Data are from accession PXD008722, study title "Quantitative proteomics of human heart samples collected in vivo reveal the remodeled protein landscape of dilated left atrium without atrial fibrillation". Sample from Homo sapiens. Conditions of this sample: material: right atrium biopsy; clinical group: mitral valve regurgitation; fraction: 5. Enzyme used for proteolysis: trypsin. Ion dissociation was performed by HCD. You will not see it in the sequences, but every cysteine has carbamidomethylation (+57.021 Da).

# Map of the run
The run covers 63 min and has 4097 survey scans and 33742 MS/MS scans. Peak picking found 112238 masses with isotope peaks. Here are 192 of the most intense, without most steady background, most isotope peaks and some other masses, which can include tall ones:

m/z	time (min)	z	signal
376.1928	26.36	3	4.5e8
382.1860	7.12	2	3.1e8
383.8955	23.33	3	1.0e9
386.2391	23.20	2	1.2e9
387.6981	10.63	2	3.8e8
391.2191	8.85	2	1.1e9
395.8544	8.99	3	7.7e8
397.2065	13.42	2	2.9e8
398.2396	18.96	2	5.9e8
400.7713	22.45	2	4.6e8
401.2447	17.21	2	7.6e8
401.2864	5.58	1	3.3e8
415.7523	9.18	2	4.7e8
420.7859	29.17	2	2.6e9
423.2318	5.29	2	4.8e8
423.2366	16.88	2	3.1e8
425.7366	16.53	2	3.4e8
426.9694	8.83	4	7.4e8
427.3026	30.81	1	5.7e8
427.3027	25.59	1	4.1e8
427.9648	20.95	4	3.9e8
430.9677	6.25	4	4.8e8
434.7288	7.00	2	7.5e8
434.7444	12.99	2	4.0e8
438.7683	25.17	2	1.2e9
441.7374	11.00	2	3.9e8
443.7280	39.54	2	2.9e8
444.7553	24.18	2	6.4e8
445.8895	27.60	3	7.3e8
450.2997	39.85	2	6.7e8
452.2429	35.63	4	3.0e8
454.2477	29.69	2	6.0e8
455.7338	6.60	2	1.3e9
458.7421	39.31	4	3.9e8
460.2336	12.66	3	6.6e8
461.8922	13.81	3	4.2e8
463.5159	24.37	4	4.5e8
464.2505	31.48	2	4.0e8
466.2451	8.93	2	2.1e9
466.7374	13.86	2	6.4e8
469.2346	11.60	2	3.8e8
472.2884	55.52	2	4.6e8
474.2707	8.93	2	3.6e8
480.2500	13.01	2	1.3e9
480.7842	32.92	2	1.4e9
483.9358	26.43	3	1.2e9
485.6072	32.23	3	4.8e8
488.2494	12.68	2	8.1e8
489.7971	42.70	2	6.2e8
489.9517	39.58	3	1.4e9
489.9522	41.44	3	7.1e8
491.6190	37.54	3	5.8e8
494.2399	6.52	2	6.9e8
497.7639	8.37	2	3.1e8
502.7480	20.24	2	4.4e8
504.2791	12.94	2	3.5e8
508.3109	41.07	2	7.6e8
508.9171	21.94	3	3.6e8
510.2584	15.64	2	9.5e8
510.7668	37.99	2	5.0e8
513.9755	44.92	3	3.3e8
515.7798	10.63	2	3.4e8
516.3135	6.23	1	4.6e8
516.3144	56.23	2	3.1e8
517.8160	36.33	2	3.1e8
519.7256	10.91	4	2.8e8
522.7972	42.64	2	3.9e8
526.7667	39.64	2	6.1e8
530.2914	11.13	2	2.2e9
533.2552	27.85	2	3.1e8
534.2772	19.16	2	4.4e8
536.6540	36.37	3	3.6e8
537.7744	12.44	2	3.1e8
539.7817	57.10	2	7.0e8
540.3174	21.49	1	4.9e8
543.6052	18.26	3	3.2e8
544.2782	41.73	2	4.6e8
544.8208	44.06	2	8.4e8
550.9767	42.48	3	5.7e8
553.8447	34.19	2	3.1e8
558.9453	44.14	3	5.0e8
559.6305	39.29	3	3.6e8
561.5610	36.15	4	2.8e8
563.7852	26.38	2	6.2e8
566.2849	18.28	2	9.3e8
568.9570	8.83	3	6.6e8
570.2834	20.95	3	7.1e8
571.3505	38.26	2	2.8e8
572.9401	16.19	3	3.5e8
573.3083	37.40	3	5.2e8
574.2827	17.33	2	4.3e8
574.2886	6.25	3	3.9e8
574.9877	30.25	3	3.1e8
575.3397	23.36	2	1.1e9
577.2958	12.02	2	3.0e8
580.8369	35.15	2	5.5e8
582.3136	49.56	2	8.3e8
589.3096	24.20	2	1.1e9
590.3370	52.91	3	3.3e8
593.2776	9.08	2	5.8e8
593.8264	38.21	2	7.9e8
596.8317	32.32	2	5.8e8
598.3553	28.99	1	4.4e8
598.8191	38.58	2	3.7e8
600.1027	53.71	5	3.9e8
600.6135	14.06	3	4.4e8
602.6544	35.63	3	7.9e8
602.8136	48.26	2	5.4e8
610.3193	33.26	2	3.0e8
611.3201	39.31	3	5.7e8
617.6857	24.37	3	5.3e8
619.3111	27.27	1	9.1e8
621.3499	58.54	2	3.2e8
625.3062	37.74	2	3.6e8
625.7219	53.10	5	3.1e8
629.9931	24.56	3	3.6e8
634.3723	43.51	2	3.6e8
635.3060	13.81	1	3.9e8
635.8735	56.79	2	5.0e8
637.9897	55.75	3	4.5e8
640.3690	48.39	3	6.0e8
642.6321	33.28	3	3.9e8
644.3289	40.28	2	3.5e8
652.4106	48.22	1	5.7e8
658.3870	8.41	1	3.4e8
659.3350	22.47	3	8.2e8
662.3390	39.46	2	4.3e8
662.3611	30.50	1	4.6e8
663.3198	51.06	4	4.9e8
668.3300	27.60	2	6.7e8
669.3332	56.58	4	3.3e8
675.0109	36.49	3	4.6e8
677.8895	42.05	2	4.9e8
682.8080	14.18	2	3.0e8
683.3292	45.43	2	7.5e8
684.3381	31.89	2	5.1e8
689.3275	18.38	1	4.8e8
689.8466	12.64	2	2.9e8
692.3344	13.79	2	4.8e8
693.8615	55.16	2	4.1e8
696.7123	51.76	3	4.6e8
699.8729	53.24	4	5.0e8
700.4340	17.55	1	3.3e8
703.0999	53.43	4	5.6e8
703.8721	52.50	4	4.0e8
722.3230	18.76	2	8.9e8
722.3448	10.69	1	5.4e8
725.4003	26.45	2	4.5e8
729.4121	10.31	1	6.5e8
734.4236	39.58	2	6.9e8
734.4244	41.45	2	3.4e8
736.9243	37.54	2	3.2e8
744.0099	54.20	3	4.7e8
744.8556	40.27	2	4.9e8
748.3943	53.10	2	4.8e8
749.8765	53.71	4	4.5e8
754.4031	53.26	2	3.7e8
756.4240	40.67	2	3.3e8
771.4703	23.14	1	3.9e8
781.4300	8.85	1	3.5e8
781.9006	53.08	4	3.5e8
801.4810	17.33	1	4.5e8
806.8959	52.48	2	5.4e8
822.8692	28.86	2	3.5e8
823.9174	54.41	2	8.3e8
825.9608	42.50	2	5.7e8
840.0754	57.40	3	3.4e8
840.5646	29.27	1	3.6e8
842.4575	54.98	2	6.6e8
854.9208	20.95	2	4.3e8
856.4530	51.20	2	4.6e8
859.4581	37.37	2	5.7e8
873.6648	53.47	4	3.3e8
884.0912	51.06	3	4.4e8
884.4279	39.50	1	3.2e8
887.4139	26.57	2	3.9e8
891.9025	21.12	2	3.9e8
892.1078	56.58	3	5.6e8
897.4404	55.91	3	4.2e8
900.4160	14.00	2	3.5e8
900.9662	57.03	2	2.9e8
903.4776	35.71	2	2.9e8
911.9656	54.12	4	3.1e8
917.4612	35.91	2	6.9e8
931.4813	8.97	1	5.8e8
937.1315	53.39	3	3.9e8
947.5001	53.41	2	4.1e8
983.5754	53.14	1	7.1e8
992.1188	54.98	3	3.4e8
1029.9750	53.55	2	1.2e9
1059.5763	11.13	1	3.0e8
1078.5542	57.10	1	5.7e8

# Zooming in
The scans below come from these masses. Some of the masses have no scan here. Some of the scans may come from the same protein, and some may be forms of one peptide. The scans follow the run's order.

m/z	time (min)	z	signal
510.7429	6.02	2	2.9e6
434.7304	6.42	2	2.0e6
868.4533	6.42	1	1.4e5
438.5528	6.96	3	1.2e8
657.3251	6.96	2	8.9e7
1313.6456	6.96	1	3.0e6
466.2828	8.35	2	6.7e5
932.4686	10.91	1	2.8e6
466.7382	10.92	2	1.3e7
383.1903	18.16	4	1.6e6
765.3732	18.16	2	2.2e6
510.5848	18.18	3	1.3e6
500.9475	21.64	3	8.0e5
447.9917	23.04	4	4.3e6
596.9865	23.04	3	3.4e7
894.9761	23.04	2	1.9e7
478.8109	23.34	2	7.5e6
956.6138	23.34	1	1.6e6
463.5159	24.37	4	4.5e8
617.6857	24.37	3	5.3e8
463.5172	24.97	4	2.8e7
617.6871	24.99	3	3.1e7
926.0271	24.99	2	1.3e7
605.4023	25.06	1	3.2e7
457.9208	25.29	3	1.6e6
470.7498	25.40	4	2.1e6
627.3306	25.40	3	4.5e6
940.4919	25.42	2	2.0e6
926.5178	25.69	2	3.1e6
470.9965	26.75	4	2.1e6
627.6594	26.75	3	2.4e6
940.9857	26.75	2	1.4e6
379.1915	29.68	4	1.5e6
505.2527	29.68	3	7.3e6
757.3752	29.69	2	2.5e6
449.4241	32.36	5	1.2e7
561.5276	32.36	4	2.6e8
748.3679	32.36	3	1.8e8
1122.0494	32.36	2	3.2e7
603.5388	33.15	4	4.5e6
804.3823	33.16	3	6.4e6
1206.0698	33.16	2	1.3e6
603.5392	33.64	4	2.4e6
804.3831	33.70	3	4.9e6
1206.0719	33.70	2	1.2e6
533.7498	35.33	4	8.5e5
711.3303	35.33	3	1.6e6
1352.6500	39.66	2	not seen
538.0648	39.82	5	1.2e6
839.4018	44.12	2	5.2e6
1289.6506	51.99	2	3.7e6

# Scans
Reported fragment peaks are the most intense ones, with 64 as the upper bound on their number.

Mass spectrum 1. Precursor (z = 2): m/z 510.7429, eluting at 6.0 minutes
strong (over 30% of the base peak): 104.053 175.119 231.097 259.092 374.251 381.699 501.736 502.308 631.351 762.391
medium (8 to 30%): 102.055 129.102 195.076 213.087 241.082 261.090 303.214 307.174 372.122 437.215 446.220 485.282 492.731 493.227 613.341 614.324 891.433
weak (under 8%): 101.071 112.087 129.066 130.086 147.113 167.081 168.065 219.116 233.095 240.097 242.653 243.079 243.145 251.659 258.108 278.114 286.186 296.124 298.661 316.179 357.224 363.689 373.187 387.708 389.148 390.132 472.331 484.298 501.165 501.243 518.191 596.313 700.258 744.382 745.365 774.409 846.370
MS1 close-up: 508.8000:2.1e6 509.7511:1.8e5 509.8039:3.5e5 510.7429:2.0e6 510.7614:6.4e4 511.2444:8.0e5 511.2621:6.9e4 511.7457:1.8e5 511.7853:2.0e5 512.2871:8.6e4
Leading candidate: EEMEQAKR
Confidence: near certain
Runners-up: none close
Fragment matches: 101.07 = imm. Q, 102.06 = a1, 104.05 = imm. M, 112.09 = imm. R-NH3, 175.12 = y1, 231.10 = a2, 233.10 = internal-EM-CO, 240.10 = internal-EQ-H2O, 241.08 = b2-H2O, 243.08 = internal-EM-H2O, 243.15 = y4-NH3++, 251.66 = y4++, 258.11 = internal-EQ, 259.09 = b2, 261.09 = internal-EM, 286.19 = y2-NH3, 303.21 = y2, 307.17 = y5-H2O++, 316.18 = y5++, 357.22 = y3-NH3, 372.12 = b3-H2O, 373.19 = y6-NH3++, 374.25 = y3, 381.70 = y6++, 389.15 = internal-MEQ, 390.13 = b3, 437.22 = y7-H2O++, 446.22 = y7++, 484.30 = y4-H2O, 485.28 = y4-NH3, 501.17 = b4-H2O, 501.74 = precursor-H2O++, 502.31 = y4, 518.19 = internal-EMEQ, 613.34 = y5-H2O, 614.32 = y5-NH3, 631.35 = y5, 700.26 = b6-H2O, 744.38 = y6-H2O, 745.37 = y6-NH3, 762.39 = y6, 846.37 = b7, 891.43 = y7

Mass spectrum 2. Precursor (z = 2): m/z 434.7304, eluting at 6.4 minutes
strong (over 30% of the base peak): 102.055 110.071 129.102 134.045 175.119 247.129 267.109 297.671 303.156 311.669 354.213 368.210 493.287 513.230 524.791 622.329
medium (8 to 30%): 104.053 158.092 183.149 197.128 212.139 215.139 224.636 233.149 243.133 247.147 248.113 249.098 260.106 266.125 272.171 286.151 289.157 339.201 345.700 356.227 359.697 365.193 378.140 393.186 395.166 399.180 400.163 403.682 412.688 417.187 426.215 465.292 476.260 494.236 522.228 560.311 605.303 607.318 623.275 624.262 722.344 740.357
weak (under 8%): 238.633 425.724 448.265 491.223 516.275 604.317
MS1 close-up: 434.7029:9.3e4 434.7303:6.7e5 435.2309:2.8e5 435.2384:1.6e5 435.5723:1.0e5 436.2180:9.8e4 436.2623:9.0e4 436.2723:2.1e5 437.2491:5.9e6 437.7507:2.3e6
Leading candidate: KVQHELD
Confidence: very likely
Runners-up: none close
Fragment matches: 102.06 = imm. E, 110.07 = imm. H, 134.05 = y1, 215.14 = internal-EL-CO, 238.63 = b4-NH3++, 243.13 = internal-EL, 247.13 = y2, 247.15 = b4++, 248.11 = y4-H2O++, 249.10 = internal-HE-H2O, 266.13 = internal-QH, 267.11 = internal-HE, 303.16 = b5-NH3++, 311.67 = b5++, 339.20 = b3-NH3, 356.23 = b3, 359.70 = b6-NH3++, 365.19 = internal-VQH, 368.21 = b6++, 395.17 = internal-QHE, 425.72 = precursor-H2O++, 426.22 = precursor-NH3++, 465.29 = a4, 476.26 = b4-NH3, 493.29 = b4, 494.24 = internal-VQHE, 513.23 = y4, 604.32 = b5-H2O, 605.30 = b5-NH3, 622.33 = b5, 623.28 = y5-H2O, 624.26 = y5-NH3, 722.34 = y6-H2O, 740.36 = y6

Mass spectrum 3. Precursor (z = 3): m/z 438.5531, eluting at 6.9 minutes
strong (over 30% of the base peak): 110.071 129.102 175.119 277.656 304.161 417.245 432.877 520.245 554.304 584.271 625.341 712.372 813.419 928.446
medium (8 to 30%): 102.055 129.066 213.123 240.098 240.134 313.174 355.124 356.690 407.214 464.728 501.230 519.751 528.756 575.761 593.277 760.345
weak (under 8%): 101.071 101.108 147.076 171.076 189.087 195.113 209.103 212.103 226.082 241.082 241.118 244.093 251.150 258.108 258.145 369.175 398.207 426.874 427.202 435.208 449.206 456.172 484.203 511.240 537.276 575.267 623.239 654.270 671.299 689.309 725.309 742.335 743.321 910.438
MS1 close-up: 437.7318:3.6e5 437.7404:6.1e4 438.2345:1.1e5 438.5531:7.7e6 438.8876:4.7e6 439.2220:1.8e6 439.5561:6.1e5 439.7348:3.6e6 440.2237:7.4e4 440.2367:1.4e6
Leading candidate: KEQDTSAHLER
Confidence: near certain
Runners-up: none close
Fragment matches: 101.07 = imm. Q, 101.11 = a1, 102.06 = imm. E, 110.07 = imm. H, 171.08 = internal-TS-H2O, 175.12 = y1, 189.09 = internal-TS, 209.10 = internal-AH, 240.10 = internal-EQ-H2O, 240.13 = b2-H2O, 241.12 = b2-NH3, 244.09 = internal-QD, 251.15 = internal-HL, 258.11 = internal-EQ, 258.15 = b2, 277.66 = y4++, 304.16 = y2, 313.17 = y5++, 356.69 = y6++, 369.18 = b3-NH3, 398.21 = y7-H2O++, 407.21 = y7++, 417.25 = y3, 432.88 = precursor-NH3+++, 449.21 = b8++, 464.73 = y8++, 484.20 = b4-NH3, 501.23 = b4, 519.75 = y9-H2O++, 520.25 = y9-NH3++, 528.76 = y9++, 537.28 = y4-NH3, 554.30 = y4, 584.27 = b5-H2O, 593.28 = y10++, 625.34 = y5, 671.30 = b6-H2O, 689.31 = b6, 712.37 = y6, 742.34 = b7-H2O, 743.32 = b7-NH3, 760.35 = b7, 813.42 = y7, 910.44 = y8-H2O, 928.45 = y8

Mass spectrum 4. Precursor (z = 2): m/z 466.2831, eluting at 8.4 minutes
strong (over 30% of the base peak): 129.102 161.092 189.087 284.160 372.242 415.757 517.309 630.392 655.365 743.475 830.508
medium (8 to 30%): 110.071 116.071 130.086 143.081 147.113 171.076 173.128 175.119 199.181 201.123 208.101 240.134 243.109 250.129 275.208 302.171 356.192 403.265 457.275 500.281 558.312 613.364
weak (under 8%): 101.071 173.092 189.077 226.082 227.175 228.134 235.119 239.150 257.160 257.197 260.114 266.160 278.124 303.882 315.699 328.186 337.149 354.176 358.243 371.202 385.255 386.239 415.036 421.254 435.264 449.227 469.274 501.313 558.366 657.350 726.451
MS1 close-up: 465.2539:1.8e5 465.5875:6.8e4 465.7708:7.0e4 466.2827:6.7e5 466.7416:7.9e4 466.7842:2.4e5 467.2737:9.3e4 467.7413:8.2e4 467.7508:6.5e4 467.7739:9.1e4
Leading candidate: TSLINQKK
Confidence: near certain
Runners-up: none close
Fragment matches: 101.07 = imm. Q, 129.10 = y1-H2O, 130.09 = y1-NH3, 147.11 = y1, 161.09 = a2, 171.08 = b2-H2O, 173.13 = internal-SL-CO, 189.09 = b2, 199.18 = internal-LI-CO, 201.12 = internal-SL, 227.18 = internal-LI, 228.13 = internal-IN, 243.11 = internal-NQ, 257.16 = internal-QK, 257.20 = y2-H2O, 275.21 = y2, 284.16 = b3-H2O, 302.17 = b3, 315.70 = y5++, 356.19 = internal-INQ, 371.20 = internal-NQK, 372.24 = y6++, 385.26 = y3-H2O, 386.24 = y3-NH3, 403.27 = y3, 415.76 = y7++, 457.28 = precursor-H2O++, 469.27 = internal-LINQ, 500.28 = y4-NH3, 517.31 = y4, 613.36 = y5-NH3, 630.39 = y5, 657.35 = b6, 726.45 = y6-NH3, 743.48 = y6, 830.51 = y7

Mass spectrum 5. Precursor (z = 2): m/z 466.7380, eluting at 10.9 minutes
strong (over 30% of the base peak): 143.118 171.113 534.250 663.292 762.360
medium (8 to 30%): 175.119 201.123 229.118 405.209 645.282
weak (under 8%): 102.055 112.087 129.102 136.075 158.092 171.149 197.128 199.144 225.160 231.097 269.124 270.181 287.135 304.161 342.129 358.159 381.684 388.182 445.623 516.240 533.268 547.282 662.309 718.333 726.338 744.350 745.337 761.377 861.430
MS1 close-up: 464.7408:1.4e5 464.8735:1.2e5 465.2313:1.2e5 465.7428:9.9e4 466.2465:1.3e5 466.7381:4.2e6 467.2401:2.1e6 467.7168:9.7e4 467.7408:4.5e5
Leading candidate: AVVEQ[Deamidated]TER
Confidence: near certain
Runners-up: none close
Fragment matches: 102.06 = imm. E, 112.09 = imm. R-NH3, 143.12 = a2, 158.09 = y1-NH3, 171.11 = b2, 171.15 = internal-VV-CO, 175.12 = y1, 199.14 = internal-VV, 201.12 = internal-VE-CO, 229.12 = internal-VE, 231.10 = internal-Q[Deamidated]T, 270.18 = b3, 287.14 = y2-NH3, 304.16 = y2, 358.16 = internal-VEQ[Deamidated], 381.68 = y6++, 388.18 = y3-NH3, 405.21 = y3, 516.24 = y4-H2O, 534.25 = y4, 645.28 = y5-H2O, 663.29 = y5, 744.35 = y6-H2O, 745.34 = y6-NH3, 762.36 = y6, 861.43 = y7

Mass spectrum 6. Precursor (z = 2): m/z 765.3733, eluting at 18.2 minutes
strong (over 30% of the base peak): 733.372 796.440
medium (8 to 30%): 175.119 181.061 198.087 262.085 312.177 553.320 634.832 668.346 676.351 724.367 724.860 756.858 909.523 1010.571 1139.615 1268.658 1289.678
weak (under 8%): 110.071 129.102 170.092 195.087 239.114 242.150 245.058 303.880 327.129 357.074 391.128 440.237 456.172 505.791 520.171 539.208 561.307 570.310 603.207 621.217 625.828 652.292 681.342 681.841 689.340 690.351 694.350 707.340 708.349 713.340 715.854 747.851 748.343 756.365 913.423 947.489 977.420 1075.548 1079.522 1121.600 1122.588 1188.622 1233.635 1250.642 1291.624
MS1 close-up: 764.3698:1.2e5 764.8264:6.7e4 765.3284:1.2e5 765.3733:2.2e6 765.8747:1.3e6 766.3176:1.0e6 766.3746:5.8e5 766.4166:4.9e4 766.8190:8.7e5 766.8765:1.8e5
Leading candidate: NM[Oxidation]EQ[Deamidated]TIKDLQHR
Confidence: near certain
Runners-up: none close
Fragment matches: 110.07 = imm. H, 175.12 = y1, 198.09 = b2-CH4SO, 242.15 = internal-LQ, 245.06 = b2-NH3, 262.09 = b2, 312.18 = y2, 327.13 = b3-CH4SO, 391.13 = b3, 440.24 = y3, 456.17 = b4-CH4SO, 505.79 = y8++, 520.17 = b4, 553.32 = y4, 561.31 = y9-H2O++, 570.31 = y9++, 603.21 = b5-H2O, 621.22 = b5, 625.83 = y10-H2O++, 634.83 = y10++, 668.35 = y5, 676.35 = y11-CH4SO++, 708.35 = y11++, 733.37 = precursor-CH4SO++, 756.37 = precursor-H2O++, 756.86 = precursor-NH3++, 796.44 = y6, 909.52 = y7, 913.42 = b8-CH4SO, 977.42 = b8, 1010.57 = y8, 1121.60 = y9-H2O, 1122.59 = y9-NH3, 1139.62 = y9, 1250.64 = y10-H2O, 1268.66 = y10, 1291.62 = b11-CH4SO

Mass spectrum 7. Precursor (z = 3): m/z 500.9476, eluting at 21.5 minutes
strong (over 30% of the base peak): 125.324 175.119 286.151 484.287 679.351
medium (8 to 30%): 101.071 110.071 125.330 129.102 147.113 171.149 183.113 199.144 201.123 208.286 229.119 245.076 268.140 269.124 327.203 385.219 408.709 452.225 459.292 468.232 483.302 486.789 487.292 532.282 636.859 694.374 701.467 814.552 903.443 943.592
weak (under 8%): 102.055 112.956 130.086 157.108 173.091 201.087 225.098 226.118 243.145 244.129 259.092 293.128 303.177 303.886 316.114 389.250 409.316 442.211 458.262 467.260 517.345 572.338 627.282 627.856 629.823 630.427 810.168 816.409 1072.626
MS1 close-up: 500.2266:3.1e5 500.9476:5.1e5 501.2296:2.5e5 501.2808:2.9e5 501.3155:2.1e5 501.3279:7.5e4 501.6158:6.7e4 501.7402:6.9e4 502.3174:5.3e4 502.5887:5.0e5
Leading candidate: LDEAEQ[Deamidated]LALKGGKK
Confidence: toss-up
Runners-up: LDEAEQ[Deamidated]IALKGGKK - toss-up
Mass alone cannot separate the I and L versions.
Fragment matches under the best match: 102.06 = imm. E, 129.10 = y1-H2O, 130.09 = y1-NH3, 147.11 = y1, 201.12 = a2, 229.12 = b2, 389.25 = y4, 517.35 = y5, 572.34 = y11++, 627.86 = y12-H2O++, 630.43 = y6, 636.86 = y12++, 694.37 = y13++, 701.47 = y7, 814.55 = y8, 943.59 = y9, 1072.63 = y10

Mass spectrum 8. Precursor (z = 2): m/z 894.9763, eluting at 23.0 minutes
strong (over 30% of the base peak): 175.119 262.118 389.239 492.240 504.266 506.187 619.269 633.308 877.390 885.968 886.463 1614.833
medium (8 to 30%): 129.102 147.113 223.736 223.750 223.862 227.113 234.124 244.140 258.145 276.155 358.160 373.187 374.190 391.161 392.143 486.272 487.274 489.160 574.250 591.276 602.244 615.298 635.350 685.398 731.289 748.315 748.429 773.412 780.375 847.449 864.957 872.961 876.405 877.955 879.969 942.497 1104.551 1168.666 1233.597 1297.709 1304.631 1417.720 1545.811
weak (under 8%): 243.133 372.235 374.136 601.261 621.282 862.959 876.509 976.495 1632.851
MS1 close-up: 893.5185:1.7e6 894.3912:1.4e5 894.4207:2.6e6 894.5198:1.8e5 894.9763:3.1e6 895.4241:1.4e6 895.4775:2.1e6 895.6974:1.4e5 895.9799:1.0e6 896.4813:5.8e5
Leading candidate: SRKLAEQELIETSER
Confidence: near certain
Runners-up: none close
Fragment matches: 175.12 = y1, 227.11 = b2-NH3, 244.14 = b2, 372.24 = b3, 373.19 = y3-H2O, 492.24 = y4, 621.28 = y5, 685.40 = b6, 773.41 = y13++, 847.45 = y7, 885.97 = precursor-H2O++, 886.46 = precursor-NH3++, 942.50 = b8, 976.50 = y8, 1104.55 = y9, 1168.67 = b10, 1233.60 = y10, 1297.71 = b11, 1304.63 = y11, 1417.72 = y12, 1545.81 = y13, 1614.83 = b14

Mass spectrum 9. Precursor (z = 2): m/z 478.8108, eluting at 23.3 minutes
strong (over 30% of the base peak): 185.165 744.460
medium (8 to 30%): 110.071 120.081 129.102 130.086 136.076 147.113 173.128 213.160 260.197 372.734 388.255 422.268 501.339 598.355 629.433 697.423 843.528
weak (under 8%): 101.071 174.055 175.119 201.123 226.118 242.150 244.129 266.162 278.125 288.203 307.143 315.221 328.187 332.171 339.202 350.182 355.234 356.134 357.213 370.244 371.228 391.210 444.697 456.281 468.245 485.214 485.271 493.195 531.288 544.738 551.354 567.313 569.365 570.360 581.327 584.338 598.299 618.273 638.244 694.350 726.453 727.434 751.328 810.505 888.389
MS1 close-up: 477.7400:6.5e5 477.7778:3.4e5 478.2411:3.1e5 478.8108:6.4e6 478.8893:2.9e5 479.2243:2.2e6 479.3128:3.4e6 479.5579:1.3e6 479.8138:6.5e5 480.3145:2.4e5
Leading candidate: LVDKLQLK
Confidence: near certain
Runners-up: none close
Fragment matches: 101.07 = imm. Q, 129.10 = y1-H2O, 130.09 = y1-NH3, 147.11 = y1, 185.17 = a2, 213.16 = b2, 242.15 = internal-LQ, 244.13 = internal-DK, 260.20 = y2, 315.22 = y5++, 328.19 = b3, 355.23 = internal-LQL, 357.21 = internal-DKL, 370.24 = y3-H2O, 371.23 = y3-NH3, 372.73 = y6++, 388.26 = y3, 422.27 = y7++, 456.28 = b4, 485.27 = internal-DKLQ, 501.34 = y4, 551.35 = b5-H2O, 569.37 = b5, 629.43 = y5, 697.42 = b6, 726.45 = y6-H2O, 727.43 = y6-NH3, 744.46 = y6, 810.51 = b7, 843.53 = y7

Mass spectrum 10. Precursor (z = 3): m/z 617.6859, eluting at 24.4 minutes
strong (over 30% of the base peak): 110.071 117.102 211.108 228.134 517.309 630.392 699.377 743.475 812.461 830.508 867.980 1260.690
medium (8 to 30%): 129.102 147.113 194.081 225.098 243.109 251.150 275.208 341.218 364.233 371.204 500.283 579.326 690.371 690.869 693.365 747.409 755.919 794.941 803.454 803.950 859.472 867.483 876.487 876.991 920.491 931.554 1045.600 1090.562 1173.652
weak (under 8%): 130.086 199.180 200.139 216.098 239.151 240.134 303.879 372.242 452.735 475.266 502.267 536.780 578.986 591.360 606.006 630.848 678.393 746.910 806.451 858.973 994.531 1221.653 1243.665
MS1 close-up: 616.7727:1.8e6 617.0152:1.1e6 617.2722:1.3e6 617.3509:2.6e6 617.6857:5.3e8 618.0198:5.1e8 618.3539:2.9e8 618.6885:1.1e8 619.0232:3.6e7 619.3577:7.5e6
Against scan 4, this peptide measures about 919.48 Da heavier. Recurring here: that scan's y1, y2, y4, y5, y6, y6++ and y7. Shifted by that mass: scan 4's b3 to 1221.65 (b11 here).
Leading candidate: VQLLHSQNTSLINQKK
Confidence: near certain
Runners-up: none close
Fragment matches: 110.07 = imm. H, 129.10 = y1-H2O, 130.09 = y1-NH3, 147.11 = y1, 200.14 = a2, 211.11 = b2-NH3, 216.10 = internal-SQ, 225.10 = internal-HS, 228.13 = b2, 243.11 = internal-QN, 251.15 = internal-LH, 275.21 = y2, 341.22 = b3, 364.23 = internal-LLH, 371.20 = internal-NQK, 372.24 = y6++, 500.28 = y4-NH3, 502.27 = b9-H2O++, 517.31 = y4, 591.36 = b5, 630.39 = y5, 630.85 = y11++, 678.39 = b6, 690.37 = y12-H2O++, 690.87 = y12-NH3++, 699.38 = y12++, 743.48 = y6, 746.91 = y13-H2O++, 747.41 = y13-NH3++, 755.92 = y13++, 803.45 = y14-H2O++, 803.95 = y14-NH3++, 806.45 = b7, 812.46 = y14++, 830.51 = y7, 867.48 = y15-H2O++, 867.98 = y15-NH3++, 876.49 = y15++, 876.99 = y15++ isotope, 920.49 = b8, 931.55 = y8, 1045.60 = y9, 1090.56 = b10-H2O, 1173.65 = y10, 1221.65 = b11, 1243.67 = y11-NH3, 1260.69 = y11

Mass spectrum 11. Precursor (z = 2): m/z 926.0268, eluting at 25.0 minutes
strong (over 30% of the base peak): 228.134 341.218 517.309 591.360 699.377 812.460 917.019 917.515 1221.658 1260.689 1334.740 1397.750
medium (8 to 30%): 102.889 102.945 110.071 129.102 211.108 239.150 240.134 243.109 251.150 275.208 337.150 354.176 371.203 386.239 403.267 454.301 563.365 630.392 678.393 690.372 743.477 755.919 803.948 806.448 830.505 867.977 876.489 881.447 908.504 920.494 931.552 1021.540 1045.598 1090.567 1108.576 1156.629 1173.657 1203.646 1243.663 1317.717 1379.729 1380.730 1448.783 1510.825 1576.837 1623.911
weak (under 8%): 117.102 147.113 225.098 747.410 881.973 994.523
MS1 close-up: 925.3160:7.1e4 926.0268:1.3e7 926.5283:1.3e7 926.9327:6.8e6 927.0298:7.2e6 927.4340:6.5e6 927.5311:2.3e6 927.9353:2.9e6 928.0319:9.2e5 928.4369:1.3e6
Same neutral mass as scan 10, in a different charge state. Shared peaks include that scan's y8, y9, y10, y11, y12++, y13++, y14++ and y15++.
Leading candidate: VQLLHSQNTSLINQKK
Confidence: near certain
Runners-up: none close
Fragment matches: 110.07 = imm. H, 129.10 = y1-H2O, 147.11 = y1, 211.11 = b2-NH3, 225.10 = internal-HS, 228.13 = b2, 243.11 = internal-QN, 251.15 = internal-LH, 275.21 = y2, 341.22 = b3, 371.20 = internal-NQK, 386.24 = y3-NH3, 403.27 = y3, 454.30 = b4, 517.31 = y4, 563.37 = a5, 591.36 = b5, 630.39 = y5, 678.39 = b6, 690.37 = y12-H2O++, 699.38 = y12++, 743.48 = y6, 747.41 = y13-NH3++, 755.92 = y13++, 803.95 = y14-NH3++, 806.45 = b7, 812.46 = y14++, 830.51 = y7, 867.98 = y15-NH3++, 876.49 = y15++, 917.02 = precursor-H2O++, 917.52 = precursor-NH3++, 920.49 = b8, 931.55 = y8, 1021.54 = b9, 1045.60 = y9, 1090.57 = b10-H2O, 1108.58 = b10, 1156.63 = y10-NH3, 1173.66 = y10, 1203.65 = b11-H2O, 1221.66 = b11, 1243.66 = y11-NH3, 1260.69 = y11, 1317.72 = b12-NH3, 1334.74 = b12, 1379.73 = y12-H2O, 1380.73 = y12-NH3, 1397.75 = y12, 1448.78 = b13, 1510.83 = y13, 1576.84 = b14, 1623.91 = y14

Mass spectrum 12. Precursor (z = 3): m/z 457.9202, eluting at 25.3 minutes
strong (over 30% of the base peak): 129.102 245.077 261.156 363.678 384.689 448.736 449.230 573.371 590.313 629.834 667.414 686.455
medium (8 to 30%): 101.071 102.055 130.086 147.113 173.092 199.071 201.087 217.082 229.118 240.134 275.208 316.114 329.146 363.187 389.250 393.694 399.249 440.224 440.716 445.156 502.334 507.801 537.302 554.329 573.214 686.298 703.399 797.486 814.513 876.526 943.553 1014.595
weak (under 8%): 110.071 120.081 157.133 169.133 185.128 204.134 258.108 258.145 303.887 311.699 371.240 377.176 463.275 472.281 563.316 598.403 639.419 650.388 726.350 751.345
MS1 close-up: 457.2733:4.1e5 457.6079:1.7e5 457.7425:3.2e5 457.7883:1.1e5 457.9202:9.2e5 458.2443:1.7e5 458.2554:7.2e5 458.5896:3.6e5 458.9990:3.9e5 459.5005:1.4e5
Leading candidate: LDEAEQLALKGGK
Confidence: toss-up
Runners-up: LDEAEQIALKGGK - toss-up
Mass alone cannot separate the I and L versions.
Fragment matches under the best match: 101.07 = imm. Q, 102.06 = imm. E, 129.10 = y1-H2O, 130.09 = y1-NH3, 147.11 = y1, 204.13 = y2, 229.12 = b2, 261.16 = y3, 316.11 = internal-DEA, 329.15 = internal-AEQ, 371.24 = y4-H2O, 389.25 = y4, 399.25 = y8-NH3++, 445.16 = internal-DEAE, 463.28 = y9-H2O++, 472.28 = y9++, 502.33 = y5, 507.80 = y10++, 563.32 = y11-H2O++, 573.37 = y6, 629.83 = y12++, 686.30 = b6, 686.46 = y7, 797.49 = y8-NH3, 814.51 = y8, 943.55 = y9, 1014.60 = y10

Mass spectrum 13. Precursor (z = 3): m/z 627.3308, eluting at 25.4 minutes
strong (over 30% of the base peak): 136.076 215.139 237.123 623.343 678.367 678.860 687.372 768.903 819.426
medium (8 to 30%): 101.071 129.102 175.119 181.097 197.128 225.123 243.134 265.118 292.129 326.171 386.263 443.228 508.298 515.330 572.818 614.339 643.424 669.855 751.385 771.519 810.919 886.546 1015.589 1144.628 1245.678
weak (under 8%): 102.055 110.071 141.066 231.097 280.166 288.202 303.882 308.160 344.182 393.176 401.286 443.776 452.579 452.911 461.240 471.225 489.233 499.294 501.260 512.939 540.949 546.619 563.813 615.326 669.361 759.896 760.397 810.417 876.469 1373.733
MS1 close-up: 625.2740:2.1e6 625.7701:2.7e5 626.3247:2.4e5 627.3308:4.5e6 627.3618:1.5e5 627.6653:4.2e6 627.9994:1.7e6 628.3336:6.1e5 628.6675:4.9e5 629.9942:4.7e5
Leading candidate: ELTYQTEEDKKNLLR
Confidence: near certain
Runners-up: none close
Fragment matches: 101.07 = imm. Q, 102.06 = a1, 136.08 = imm. Y, 175.12 = y1, 215.14 = a2, 225.12 = b2-H2O, 231.10 = internal-TE, 237.12 = internal-TY-CO, 243.13 = b2, 265.12 = internal-TY, 288.20 = y2, 292.13 = internal-YQ, 326.17 = b3-H2O, 344.18 = b3, 386.26 = y6++, 393.18 = internal-TYQ, 401.29 = y3, 443.78 = y7++, 489.23 = b4-H2O, 499.29 = y8-H2O++, 508.30 = y8++, 512.94 = y12+++, 515.33 = y4, 546.62 = y13+++, 563.81 = y9-H2O++, 572.82 = y9++, 614.34 = y10-H2O++, 623.34 = y10++, 643.42 = y5, 678.37 = y11-H2O++, 678.86 = y11-NH3++, 687.37 = y11++, 759.90 = y12-H2O++, 760.40 = y12-NH3++, 768.90 = y12++, 771.52 = y6, 810.42 = y13-H2O++, 810.92 = y13-NH3++, 819.43 = y13++, 886.55 = y7, 1015.59 = y8, 1144.63 = y9, 1245.68 = y10, 1373.73 = y11

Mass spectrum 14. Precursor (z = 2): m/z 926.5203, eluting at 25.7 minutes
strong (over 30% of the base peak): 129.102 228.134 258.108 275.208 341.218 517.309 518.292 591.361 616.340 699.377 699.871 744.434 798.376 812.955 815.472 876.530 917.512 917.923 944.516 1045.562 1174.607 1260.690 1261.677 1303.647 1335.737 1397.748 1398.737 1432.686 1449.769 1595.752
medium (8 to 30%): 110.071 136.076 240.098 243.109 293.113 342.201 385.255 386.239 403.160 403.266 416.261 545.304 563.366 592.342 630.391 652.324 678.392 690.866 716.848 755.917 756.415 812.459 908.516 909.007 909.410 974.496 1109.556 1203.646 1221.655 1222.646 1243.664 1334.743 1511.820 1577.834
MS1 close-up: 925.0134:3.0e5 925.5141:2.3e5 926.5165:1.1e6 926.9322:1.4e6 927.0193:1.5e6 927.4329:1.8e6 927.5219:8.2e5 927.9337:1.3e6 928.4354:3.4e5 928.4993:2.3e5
Leading candidate: VQLLHSQNTSLIN[Deamidated]QKK
Confidence: toss-up
Runners-up: VQLLHSQ[Deamidated]NTSLINQKK - long shot; VQLLHSQN[Deamidated]TSLINQKK - long shot
Positional isomers that this scan does not fully resolve.
Fragment matches under the best match: 110.07 = imm. H, 129.10 = y1-H2O, 228.13 = b2, 275.21 = y2, 341.22 = b3, 342.20 = internal-LIN[Deamidated], 385.26 = y3-H2O, 386.24 = y3-NH3, 403.27 = y3, 518.29 = y4, 563.37 = a5, 591.36 = b5, 678.39 = b6, 690.87 = y12-H2O++, 699.87 = y12++, 756.42 = y13++, 812.96 = y14++, 917.51 = precursor-H2O++, 1203.65 = b11-H2O, 1221.66 = b11, 1243.66 = y11-H2O, 1261.68 = y11, 1334.74 = b12, 1335.74 = b12 isotope, 1398.74 = y12, 1449.77 = b13, 1511.82 = y13, 1577.83 = b14

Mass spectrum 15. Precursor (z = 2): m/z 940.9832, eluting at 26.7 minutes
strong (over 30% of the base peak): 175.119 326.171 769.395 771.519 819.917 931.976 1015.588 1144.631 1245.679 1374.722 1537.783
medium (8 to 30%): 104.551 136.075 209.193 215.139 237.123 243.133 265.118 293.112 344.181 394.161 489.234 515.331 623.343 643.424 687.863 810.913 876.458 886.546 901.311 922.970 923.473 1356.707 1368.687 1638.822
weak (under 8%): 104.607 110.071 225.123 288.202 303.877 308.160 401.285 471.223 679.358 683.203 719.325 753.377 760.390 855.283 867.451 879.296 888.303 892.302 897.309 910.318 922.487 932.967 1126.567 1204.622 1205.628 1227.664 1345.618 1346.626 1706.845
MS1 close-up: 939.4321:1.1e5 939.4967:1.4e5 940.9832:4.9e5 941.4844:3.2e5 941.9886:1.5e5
Compared with scan 13, the neutral mass is about 0.98 Da heavier. The peaks in common include that scan's y4, y5, y6, y7, y8, y9, y10 and y10++. Shifted by that mass, divided by the ion's charge: scan 13's y11 to 1374.72, y11++ to 687.86, y12++ to 769.40, y13++ to 819.92.
Leading candidate: ELTYQ[Deamidated]TEEDKKNLLR
Confidence: near certain
Runners-up: none close
Fragment matches: 136.08 = imm. Y, 175.12 = y1, 215.14 = a2, 225.12 = b2-H2O, 237.12 = internal-TY-CO, 243.13 = b2, 265.12 = internal-TY, 288.20 = y2, 293.11 = internal-YQ[Deamidated], 326.17 = b3-H2O, 344.18 = b3, 394.16 = internal-TYQ[Deamidated], 401.29 = y3, 489.23 = b4-H2O, 515.33 = y4, 623.34 = y10++, 643.42 = y5, 687.86 = y11++, 719.33 = b6-H2O, 760.39 = y12-H2O++, 769.40 = y12++, 771.52 = y6, 810.91 = y13-H2O++, 819.92 = y13++, 867.45 = y14-H2O++, 876.46 = y14++, 886.55 = y7, 931.98 = precursor-H2O++, 1015.59 = y8, 1144.63 = y9, 1227.66 = y10-H2O, 1245.68 = y10, 1356.71 = y11-H2O, 1374.72 = y11, 1537.78 = y12, 1638.82 = y13, 1706.85 = b14

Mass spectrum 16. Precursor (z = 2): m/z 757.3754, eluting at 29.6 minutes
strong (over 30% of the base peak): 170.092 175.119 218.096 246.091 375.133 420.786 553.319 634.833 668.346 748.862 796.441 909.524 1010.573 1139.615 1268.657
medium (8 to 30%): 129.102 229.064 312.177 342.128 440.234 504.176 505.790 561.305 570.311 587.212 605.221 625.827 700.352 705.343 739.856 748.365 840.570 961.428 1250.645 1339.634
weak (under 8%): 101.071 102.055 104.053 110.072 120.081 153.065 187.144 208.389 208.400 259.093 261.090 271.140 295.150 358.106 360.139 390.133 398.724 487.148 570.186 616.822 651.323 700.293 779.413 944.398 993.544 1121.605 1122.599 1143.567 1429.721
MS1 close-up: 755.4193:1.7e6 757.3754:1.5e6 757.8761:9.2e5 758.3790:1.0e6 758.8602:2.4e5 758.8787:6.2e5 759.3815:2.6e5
Compared with scan 6, the neutral mass is about 16.00 Da lighter. Recurring here: scan 6's y6, y7, y8, y8++, y9, y9++, y10 and y10++. Moved by the same mass: scan 6's b2 to 246.09, b3 to 375.13, b4 to 504.18, b5 to 605.22, b8 to 961.43.
Leading candidate: NMEQ[Deamidated]TIKDLQHR
Confidence: near certain
Runners-up: none close
Fragment matches: 101.07 = imm. Q, 102.06 = imm. E, 104.05 = imm. M, 110.07 = imm. H, 175.12 = y1, 218.10 = a2, 229.06 = b2-NH3, 246.09 = b2, 259.09 = internal-EQ[Deamidated], 261.09 = internal-ME, 295.15 = y2-NH3, 312.18 = y2, 342.13 = internal-EQ[Deamidated]T-H2O, 358.11 = b3-NH3, 360.14 = internal-EQ[Deamidated]T, 375.13 = b3, 390.13 = internal-MEQ[Deamidated], 398.72 = y6++, 440.23 = y3, 487.15 = b4-NH3, 504.18 = b4, 505.79 = y8++, 553.32 = y4, 561.31 = y9-H2O++, 570.31 = y9++, 587.21 = b5-H2O, 605.22 = b5, 625.83 = y10-H2O++, 634.83 = y10++, 651.32 = y5-NH3, 668.35 = y5, 700.29 = b6-H2O, 700.35 = y11++, 748.37 = precursor-H2O++, 748.86 = precursor-NH3++, 779.41 = y6-NH3, 796.44 = y6, 909.52 = y7, 944.40 = b8-NH3, 961.43 = b8, 993.54 = y8-NH3, 1010.57 = y8, 1121.61 = y9-H2O, 1122.60 = y9-H2O isotope, 1139.62 = y9, 1250.65 = y10-H2O, 1268.66 = y10, 1339.63 = b11

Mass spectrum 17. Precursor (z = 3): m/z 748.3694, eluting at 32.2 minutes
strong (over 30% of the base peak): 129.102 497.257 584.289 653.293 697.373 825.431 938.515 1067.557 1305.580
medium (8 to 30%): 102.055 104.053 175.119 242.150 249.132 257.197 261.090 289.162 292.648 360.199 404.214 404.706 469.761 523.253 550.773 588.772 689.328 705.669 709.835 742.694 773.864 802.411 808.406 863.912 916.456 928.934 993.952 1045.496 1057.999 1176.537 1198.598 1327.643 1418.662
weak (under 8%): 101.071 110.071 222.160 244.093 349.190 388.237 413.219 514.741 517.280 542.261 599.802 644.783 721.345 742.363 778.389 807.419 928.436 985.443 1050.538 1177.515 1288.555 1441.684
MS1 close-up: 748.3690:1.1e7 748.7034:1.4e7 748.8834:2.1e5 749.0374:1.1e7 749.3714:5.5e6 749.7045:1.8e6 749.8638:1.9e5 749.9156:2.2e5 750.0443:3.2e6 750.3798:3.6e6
Leading candidate: KKMEGDLNEMEIQLSHANR
Confidence: near certain
Runners-up: none close
Fragment matches: 101.07 = imm. Q, 102.06 = imm. E, 104.05 = imm. M, 110.07 = imm. H, 129.10 = b2++, 175.12 = y1, 242.15 = internal-IQ, 244.09 = internal-NE, 249.13 = y4++, 257.20 = b2, 261.09 = internal-ME, 289.16 = y2, 292.65 = y5++, 349.19 = y6++, 360.20 = y3, 388.24 = b3, 404.21 = y7-H2O++, 404.71 = y7-NH3++, 413.22 = y7++, 469.76 = y8++, 497.26 = y4, 514.74 = b9-NH3++, 517.28 = b4, 523.25 = b9++, 584.29 = y5, 588.77 = b10++, 599.80 = y10++, 644.78 = b11-NH3++, 653.29 = b11++, 689.33 = b6, 697.37 = y6, 705.67 = y18+++, 709.84 = b12++, 721.35 = y12++, 742.36 = precursor-H2O+++, 742.69 = precursor-NH3+++, 773.86 = b13++, 802.41 = b7, 807.42 = y7-H2O, 808.41 = y7-NH3, 825.43 = y7, 863.91 = y15++, 916.46 = b8, 928.44 = y16++, 928.93 = y16++ isotope, 938.52 = y8, 985.44 = y17-NH3++, 993.95 = y17++, 1045.50 = b9, 1050.54 = y9-NH3, 1058.00 = y18++, 1067.56 = y9, 1176.54 = b10, 1198.60 = y10, 1288.56 = b11-NH3, 1305.58 = b11, 1327.64 = y11, 1418.66 = b12, 1441.68 = y12

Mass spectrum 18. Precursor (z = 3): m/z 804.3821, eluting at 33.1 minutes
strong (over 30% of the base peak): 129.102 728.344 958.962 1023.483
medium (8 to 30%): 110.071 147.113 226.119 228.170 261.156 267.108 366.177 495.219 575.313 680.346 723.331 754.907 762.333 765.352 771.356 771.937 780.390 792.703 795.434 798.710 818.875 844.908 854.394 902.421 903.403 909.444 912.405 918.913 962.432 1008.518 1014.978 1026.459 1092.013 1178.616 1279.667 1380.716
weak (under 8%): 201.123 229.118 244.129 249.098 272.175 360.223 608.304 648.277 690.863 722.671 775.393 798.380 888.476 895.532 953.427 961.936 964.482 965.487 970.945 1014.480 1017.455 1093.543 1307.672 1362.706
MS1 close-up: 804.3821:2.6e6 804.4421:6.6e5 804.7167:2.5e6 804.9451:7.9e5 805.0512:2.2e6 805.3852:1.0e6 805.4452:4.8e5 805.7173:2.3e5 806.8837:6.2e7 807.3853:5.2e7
Leading candidate: VQ[Deamidated]HELDEAEERADIAESQVNK
Confidence: very likely
Runners-up: none close
Fragment matches: 110.07 = imm. H, 129.10 = y1-H2O, 147.11 = y1, 201.12 = a2, 229.12 = b2, 244.13 = y2-NH3, 261.16 = y2, 267.11 = internal-Q[Deamidated]H, 360.22 = y3, 366.18 = b3, 495.22 = b4, 575.31 = y5, 608.30 = b5, 680.35 = y12++, 723.33 = b6, 728.34 = y19+++, 762.33 = b13++, 771.36 = y20+++, 775.39 = y7, 780.39 = y14++, 798.38 = precursor-H2O+++, 798.71 = precursor-NH3+++, 818.88 = b14++, 844.91 = y15++, 854.39 = b15++, 888.48 = y8, 902.42 = y16++, 918.91 = b16++, 953.43 = b17-H2O++, 958.96 = y17++, 962.43 = b17++, 1014.48 = y18-H2O++, 1014.98 = y18-NH3++, 1017.46 = b18-H2O++, 1023.48 = y18++, 1026.46 = b18++, 1092.01 = y19++

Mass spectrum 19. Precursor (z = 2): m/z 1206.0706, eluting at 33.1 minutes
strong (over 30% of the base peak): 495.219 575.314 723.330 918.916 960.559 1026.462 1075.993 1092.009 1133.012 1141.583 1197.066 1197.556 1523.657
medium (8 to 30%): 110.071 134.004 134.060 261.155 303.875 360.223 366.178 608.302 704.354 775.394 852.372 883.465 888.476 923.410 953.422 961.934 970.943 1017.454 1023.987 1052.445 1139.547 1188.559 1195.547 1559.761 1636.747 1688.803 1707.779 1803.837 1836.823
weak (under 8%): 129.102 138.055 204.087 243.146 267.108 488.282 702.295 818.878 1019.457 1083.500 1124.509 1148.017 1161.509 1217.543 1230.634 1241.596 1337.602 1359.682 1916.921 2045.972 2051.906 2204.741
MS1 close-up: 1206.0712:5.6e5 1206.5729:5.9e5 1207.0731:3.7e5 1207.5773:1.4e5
Same neutral mass as scan 18, in a different charge state and at about the same time. Shared peaks include that scan's b16++, b18++, y2, y3, y5, y7, y8 and y19++.
Leading candidate: VQ[Deamidated]HELDEAEERADIAESQVNK
Confidence: near certain
Runners-up: none close
Fragment matches: 110.07 = imm. H, 129.10 = y1-H2O, 243.15 = y2-H2O, 261.16 = y2, 267.11 = internal-Q[Deamidated]H, 360.22 = y3, 366.18 = b3, 488.28 = y4, 495.22 = b4, 575.31 = y5, 608.30 = b5, 704.35 = y6, 723.33 = b6, 775.39 = y7, 818.88 = b14++, 852.37 = b7, 888.48 = y8, 918.92 = b16++, 923.41 = b8, 953.42 = b17-H2O++, 1017.45 = b18-H2O++, 1026.46 = b18++, 1052.45 = b9, 1075.99 = b19++, 1083.50 = y19-NH3++, 1092.01 = y19++, 1124.51 = b20-NH3++, 1133.01 = b20++, 1148.02 = y20-NH3++, 1197.07 = precursor-H2O++, 1197.56 = precursor-NH3++, 1230.63 = y11, 1337.60 = b11, 1359.68 = y12, 1523.66 = b13, 1559.76 = y14, 1636.75 = b14, 1688.80 = y15, 1707.78 = b15, 1803.84 = y16, 1836.82 = b16, 1916.92 = y17, 2045.97 = y18, 2051.91 = b18

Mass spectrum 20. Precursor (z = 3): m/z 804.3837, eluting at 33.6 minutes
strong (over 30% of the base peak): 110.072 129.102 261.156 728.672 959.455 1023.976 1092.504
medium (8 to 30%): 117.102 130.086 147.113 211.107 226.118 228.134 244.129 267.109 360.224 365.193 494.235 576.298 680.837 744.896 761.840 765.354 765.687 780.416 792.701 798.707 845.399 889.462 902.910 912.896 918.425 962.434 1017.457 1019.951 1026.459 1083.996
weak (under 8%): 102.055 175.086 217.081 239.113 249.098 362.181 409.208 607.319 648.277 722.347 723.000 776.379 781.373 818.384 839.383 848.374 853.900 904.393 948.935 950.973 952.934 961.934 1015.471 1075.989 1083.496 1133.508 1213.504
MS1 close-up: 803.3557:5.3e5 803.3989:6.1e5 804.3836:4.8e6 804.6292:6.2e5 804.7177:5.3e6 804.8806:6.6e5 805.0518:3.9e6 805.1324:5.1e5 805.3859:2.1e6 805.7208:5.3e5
The same neutral mass as scan 19, in a different charge state. A modification may sit on another residue here, which would move the fragments between the two sites. Recurring here: that scan's b18++, b19++, y2 and y3.
Leading candidate: VQHELDEAEERADIAESQ[Deamidated]VNK
Confidence: very likely
Runners-up: none close
Fragment matches: 102.06 = imm. E, 110.07 = imm. H, 129.10 = y1-H2O, 130.09 = y1-NH3, 147.11 = y1, 211.11 = b2-NH3, 217.08 = internal-ES, 228.13 = b2, 239.11 = internal-HE-CO, 244.13 = y2-NH3, 249.10 = internal-HE-H2O, 261.16 = y2, 267.11 = internal-HE, 360.22 = y3, 365.19 = b3, 494.24 = b4, 576.30 = y5, 607.32 = b5, 680.84 = y12++, 722.35 = b6, 728.67 = y19+++, 761.84 = b13++, 776.38 = y7, 798.71 = precursor-NH3+++, 818.38 = b14++, 845.40 = y15++, 853.90 = b15++, 889.46 = y8, 902.91 = y16++, 918.43 = b16++, 952.93 = b17-H2O++, 959.46 = y17++, 961.93 = b17++, 1015.47 = y18-NH3++, 1017.46 = b18-H2O++, 1023.98 = y18++, 1026.46 = b18++, 1075.99 = b19++, 1083.50 = y19-H2O++, 1084.00 = y19-NH3++, 1092.50 = y19++

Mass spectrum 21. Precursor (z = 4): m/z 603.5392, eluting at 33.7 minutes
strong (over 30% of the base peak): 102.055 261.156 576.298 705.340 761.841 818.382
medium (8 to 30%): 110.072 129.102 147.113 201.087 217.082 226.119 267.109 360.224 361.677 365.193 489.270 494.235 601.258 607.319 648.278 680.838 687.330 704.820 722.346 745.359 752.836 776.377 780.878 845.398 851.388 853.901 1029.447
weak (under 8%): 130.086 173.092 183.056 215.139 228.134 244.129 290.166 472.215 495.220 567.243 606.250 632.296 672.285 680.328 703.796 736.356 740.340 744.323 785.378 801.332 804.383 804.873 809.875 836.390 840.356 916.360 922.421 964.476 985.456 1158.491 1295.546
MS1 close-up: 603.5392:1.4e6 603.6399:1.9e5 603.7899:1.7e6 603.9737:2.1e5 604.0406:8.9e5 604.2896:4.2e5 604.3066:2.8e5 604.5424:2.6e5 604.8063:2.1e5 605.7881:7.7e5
Same neutral mass as scan 20, at another charge and at about the same time. Shared peaks include scan 20's b15++, y1, y2, y3, y5, y7, y12++ and y15++.
Leading candidate: VQHELDEAEERADIAESQ[Deamidated]VNK
Confidence: near certain
Runners-up: none close
Fragment matches: 102.06 = imm. E, 110.07 = imm. H, 129.10 = y1-H2O, 130.09 = y1-NH3, 147.11 = y1, 173.09 = internal-EA-CO, 201.09 = internal-EA, 217.08 = internal-ES, 228.13 = b2, 244.13 = y2-NH3, 261.16 = y2, 267.11 = internal-HE, 360.22 = y3, 361.68 = b6++, 365.19 = b3, 472.22 = internal-ERAD, 489.27 = y4, 494.24 = b4, 495.22 = internal-HELD, 576.30 = y5, 607.32 = b5, 680.84 = y12++, 687.33 = y6-H2O, 705.34 = y6, 722.35 = b6, 736.36 = y13-H2O++, 745.36 = y13++, 752.84 = b13-H2O++, 761.84 = b13++, 776.38 = y7, 780.88 = y14++, 804.38 = precursor+++, 809.88 = b14-NH3++, 818.38 = b14++, 836.39 = y15-H2O++, 845.40 = y15++, 851.39 = b7, 853.90 = b15++, 922.42 = b8

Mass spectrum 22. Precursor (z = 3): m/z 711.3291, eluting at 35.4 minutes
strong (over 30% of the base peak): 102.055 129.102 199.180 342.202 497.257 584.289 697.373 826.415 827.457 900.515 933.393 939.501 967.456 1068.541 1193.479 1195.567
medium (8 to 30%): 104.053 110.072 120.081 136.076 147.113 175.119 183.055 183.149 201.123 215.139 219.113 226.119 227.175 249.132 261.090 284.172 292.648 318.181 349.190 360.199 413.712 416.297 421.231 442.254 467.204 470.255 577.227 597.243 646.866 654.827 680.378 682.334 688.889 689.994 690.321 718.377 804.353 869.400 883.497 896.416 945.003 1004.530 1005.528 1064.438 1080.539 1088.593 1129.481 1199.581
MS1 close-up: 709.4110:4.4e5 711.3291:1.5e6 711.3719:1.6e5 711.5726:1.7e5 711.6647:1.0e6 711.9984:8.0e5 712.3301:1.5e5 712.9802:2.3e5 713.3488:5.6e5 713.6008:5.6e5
Compared with scan 17, the neutral mass is about 111.12 Da lighter. Shared peaks include scan 17's y1, y3, y4, y4++, y5, y5++, y6 and y6++.
Leading candidate: KM[Oxidation]EGDLNEMEIQ[Deamidated]LSHANR
Confidence: near certain
Runners-up: none close
Fragment matches: 102.06 = imm. E, 104.05 = imm. M, 110.07 = imm. H, 175.12 = y1, 201.12 = internal-LS, 249.13 = y4++, 261.09 = internal-EM, 292.65 = y5++, 349.19 = y6++, 360.20 = y3, 413.71 = y7++, 467.20 = b8++, 470.26 = y8++, 497.26 = y4, 577.23 = b5, 584.29 = y5, 597.24 = b10++, 689.99 = precursor-CH4SO+++, 697.37 = y6, 804.35 = b7, 826.42 = y7, 869.40 = b8-CH4SO, 933.39 = b8, 939.50 = y8, 1064.44 = b9, 1068.54 = y9, 1129.48 = b10-CH4SO, 1193.48 = b10, 1199.58 = y10

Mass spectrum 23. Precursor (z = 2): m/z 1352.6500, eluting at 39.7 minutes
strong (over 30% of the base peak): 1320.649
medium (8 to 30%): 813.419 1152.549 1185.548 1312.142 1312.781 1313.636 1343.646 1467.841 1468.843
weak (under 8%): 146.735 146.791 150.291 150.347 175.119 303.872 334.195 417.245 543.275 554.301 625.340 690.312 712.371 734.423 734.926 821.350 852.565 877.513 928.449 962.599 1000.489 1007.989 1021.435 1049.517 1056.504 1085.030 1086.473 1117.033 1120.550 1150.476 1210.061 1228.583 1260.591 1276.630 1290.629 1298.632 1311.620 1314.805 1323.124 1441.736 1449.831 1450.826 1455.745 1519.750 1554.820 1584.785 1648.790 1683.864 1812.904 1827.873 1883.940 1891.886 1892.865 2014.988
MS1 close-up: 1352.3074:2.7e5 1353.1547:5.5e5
Against scan 3, the neutral mass is about 1390.65 Da heavier. The peaks in common include that scan's y1, y3, y4, y5, y6, y7 and y8. Shifted by that mass: that scan's b2 to 1648.79 (b15 here), b4 to 1891.89 (b17 here).
Leading candidate: AITDAAM[Oxidation]MAEELKKEQDTSAHLER
Confidence: near certain
Runners-up: none close
Fragment matches: 175.12 = y1, 417.25 = y3, 543.28 = b6, 554.30 = y4, 625.34 = y5, 690.31 = b7, 712.37 = y6, 813.42 = y7, 821.35 = b8, 928.45 = y8, 1007.99 = y17++, 1021.44 = b10, 1056.50 = y9, 1085.03 = y19-CH4SO++, 1086.47 = b11-CH4SO, 1117.03 = y19++, 1120.55 = y20-CH4SO++, 1150.48 = b11, 1152.55 = y20++, 1185.55 = y10, 1210.06 = y21++, 1228.58 = y22-CH4SO++, 1260.59 = y22++, 1313.64 = y11, 1320.65 = precursor-CH4SO++, 1343.65 = precursor-H2O++, 1441.74 = y12, 1455.75 = b14-CH4SO, 1519.75 = b14, 1554.82 = y13, 1584.79 = b15-CH4SO, 1648.79 = b15, 1683.86 = y14, 1812.90 = y15, 1827.87 = b17-CH4SO, 1883.94 = y16, 1891.89 = b17, 2014.99 = y17

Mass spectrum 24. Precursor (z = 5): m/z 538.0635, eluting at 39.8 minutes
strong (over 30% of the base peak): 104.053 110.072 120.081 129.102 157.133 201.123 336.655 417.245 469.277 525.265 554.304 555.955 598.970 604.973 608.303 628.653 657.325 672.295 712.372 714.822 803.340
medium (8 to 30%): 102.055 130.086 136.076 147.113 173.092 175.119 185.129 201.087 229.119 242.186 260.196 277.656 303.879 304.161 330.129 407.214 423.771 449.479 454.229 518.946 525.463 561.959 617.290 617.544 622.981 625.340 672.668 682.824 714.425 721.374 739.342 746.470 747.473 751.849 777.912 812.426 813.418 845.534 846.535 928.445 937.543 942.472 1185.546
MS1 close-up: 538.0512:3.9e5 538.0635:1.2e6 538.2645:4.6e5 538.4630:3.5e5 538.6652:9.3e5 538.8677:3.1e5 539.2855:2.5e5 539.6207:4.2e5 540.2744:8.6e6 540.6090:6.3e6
Leading candidate: AITD[Dehydrated]AAM[Oxidation]MAEELKKEQDTSAHLER
Confidence: toss-up
Runners-up: AIT[Dehydrated]DAAM[Oxidation]MAEELKKEQDTSAHLER - long shot; AIT[Dehydrated]DAAMM[Oxidation]AEELKKEQDTSAHLER - long shot
Positional isomers that this scan does not fully resolve.
Fragment matches under the best match: 102.06 = imm. E, 104.05 = imm. M, 110.07 = imm. H, 157.13 = a2, 173.09 = internal-AE-CO, 175.12 = y1, 185.13 = b2, 201.09 = internal-AE, 242.19 = internal-LK, 277.66 = y4++, 304.16 = y2, 330.13 = internal-AEE, 407.21 = y7++, 417.25 = y3, 454.23 = b5, 518.95 = y13+++, 525.27 = b6, 554.30 = y4, 561.96 = y14+++, 604.97 = y15+++, 608.30 = b7-CH4SO, 625.34 = y5, 628.65 = y16+++, 657.33 = y11++, 672.30 = b7, 712.37 = y6, 721.37 = y12++, 739.34 = b8-CH4SO, 777.91 = y13++, 803.34 = b8, 813.42 = y7, 928.45 = y8, 942.47 = y16++, 1185.55 = y10

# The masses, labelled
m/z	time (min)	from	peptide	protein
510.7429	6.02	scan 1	EEMEQAKR	MYH6 (or a close relative)
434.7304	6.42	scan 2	KVQHELD	MYH6 (or a close relative)
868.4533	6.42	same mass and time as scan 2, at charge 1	KVQHELD	MYH6 (or a close relative)
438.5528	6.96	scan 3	KEQDTSAHLER	MYH6 (or a close relative)
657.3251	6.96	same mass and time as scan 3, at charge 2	KEQDTSAHLER	MYH6 (or a close relative)
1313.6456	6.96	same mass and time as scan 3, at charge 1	KEQDTSAHLER	MYH6 (or a close relative)
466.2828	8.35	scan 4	TSLINQKK	MYH6 (or a close relative)
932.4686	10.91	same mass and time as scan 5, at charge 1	AVVEQ[Deamidated]TER	MYH6 (or a close relative)
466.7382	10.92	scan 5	AVVEQ[Deamidated]TER	MYH6 (or a close relative)
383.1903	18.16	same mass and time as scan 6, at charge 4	NM[Oxidation]EQ[Deamidated]TIKDLQHR	MYH6 (or a close relative)
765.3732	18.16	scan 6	NM[Oxidation]EQ[Deamidated]TIKDLQHR	MYH6 (or a close relative)
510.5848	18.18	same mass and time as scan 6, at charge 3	NM[Oxidation]EQ[Deamidated]TIKDLQHR	MYH6 (or a close relative)
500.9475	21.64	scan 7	LDEAEQ[Deamidated]LALKGGKK (I or L uncertain)	MYH6 (or a close relative)
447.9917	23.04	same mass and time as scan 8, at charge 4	SRKLAEQELIETSER	MYH6 (or a close relative)
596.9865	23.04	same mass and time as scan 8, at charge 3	SRKLAEQELIETSER	MYH6 (or a close relative)
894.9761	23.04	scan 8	SRKLAEQELIETSER	MYH6 (or a close relative)
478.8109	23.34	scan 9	LVDKLQLK	MYH6 (or a close relative)
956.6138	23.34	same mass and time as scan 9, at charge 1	LVDKLQLK	MYH6 (or a close relative)
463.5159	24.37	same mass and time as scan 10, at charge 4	VQLLHSQNTSLINQKK	MYH6 (or a close relative)
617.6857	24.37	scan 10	VQLLHSQNTSLINQKK	MYH6 (or a close relative)
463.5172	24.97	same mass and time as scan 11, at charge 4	VQLLHSQNTSLINQKK	MYH6 (or a close relative)
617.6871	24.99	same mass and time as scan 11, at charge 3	VQLLHSQNTSLINQKK	MYH6 (or a close relative)
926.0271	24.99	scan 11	VQLLHSQNTSLINQKK	MYH6 (or a close relative)
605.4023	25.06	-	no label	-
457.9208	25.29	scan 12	LDEAEQLALKGGK (I or L uncertain)	MYH6 (or a close relative)
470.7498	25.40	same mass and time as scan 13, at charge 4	ELTYQTEEDKKNLLR	MYH6
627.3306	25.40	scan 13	ELTYQTEEDKKNLLR	MYH6
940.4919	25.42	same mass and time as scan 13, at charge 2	ELTYQTEEDKKNLLR	MYH6
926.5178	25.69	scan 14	VQLLHSQNTSLIN[Deamidated]QKK (site uncertain)	MYH6 (or a close relative)
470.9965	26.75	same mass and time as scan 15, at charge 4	ELTYQ[Deamidated]TEEDKKNLLR	MYH6
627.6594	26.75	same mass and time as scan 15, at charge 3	ELTYQ[Deamidated]TEEDKKNLLR	MYH6
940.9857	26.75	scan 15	ELTYQ[Deamidated]TEEDKKNLLR	MYH6
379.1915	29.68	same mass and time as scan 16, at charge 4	NMEQ[Deamidated]TIKDLQHR	MYH6 (or a close relative)
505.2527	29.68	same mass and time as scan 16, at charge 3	NMEQ[Deamidated]TIKDLQHR	MYH6 (or a close relative)
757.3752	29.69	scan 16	NMEQ[Deamidated]TIKDLQHR	MYH6 (or a close relative)
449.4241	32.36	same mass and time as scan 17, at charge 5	KKMEGDLNEMEIQLSHANR	MYH6 (or a close relative)
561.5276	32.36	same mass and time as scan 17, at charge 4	KKMEGDLNEMEIQLSHANR	MYH6 (or a close relative)
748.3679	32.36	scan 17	KKMEGDLNEMEIQLSHANR	MYH6 (or a close relative)
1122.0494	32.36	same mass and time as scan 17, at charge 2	KKMEGDLNEMEIQLSHANR	MYH6 (or a close relative)
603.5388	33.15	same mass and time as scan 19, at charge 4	VQ[Deamidated]HELDEAEERADIAESQVNK	MYH6 (or a close relative)
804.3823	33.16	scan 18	VQ[Deamidated]HELDEAEERADIAESQVNK	MYH6 (or a close relative)
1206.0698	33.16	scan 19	VQ[Deamidated]HELDEAEERADIAESQVNK	MYH6 (or a close relative)
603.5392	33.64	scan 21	VQHELDEAEERADIAESQ[Deamidated]VNK	MYH6 (or a close relative)
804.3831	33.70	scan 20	VQHELDEAEERADIAESQ[Deamidated]VNK	MYH6 (or a close relative)
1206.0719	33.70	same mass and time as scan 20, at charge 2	VQHELDEAEERADIAESQ[Deamidated]VNK	MYH6 (or a close relative)
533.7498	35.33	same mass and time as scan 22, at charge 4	KM[Oxidation]EGDLNEMEIQ[Deamidated]LSHANR	MYH6 (or a close relative)
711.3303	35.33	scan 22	KM[Oxidation]EGDLNEMEIQ[Deamidated]LSHANR	MYH6 (or a close relative)
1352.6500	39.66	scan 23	AITDAAM[Oxidation]MAEELKKEQDTSAHLER	MYH6 (or a close relative)
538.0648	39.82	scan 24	AITD[Dehydrated]AAM[Oxidation]MAEELKKEQDTSAHLER (site uncertain)	MYH6 (or a close relative)
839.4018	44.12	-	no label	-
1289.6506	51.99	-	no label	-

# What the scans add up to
- Scans 1, 2, 3, 4, 5, 6, 7, 8, 9, 10, 11, 12, 13, 14, 15, 16, 17, 18, 19, 20, 21, 22, 23 and 24: 16 peptides of Myosin-6 (MYH6, P13533). These scans cover residues 1583-1590, 1618-1636, 1692-1730, 1760-1783, 1787-1812, 1851-1865, 1869-1876 and 1900-1921 of its 1939 residues. 15 of the peptides could also come from a close relative.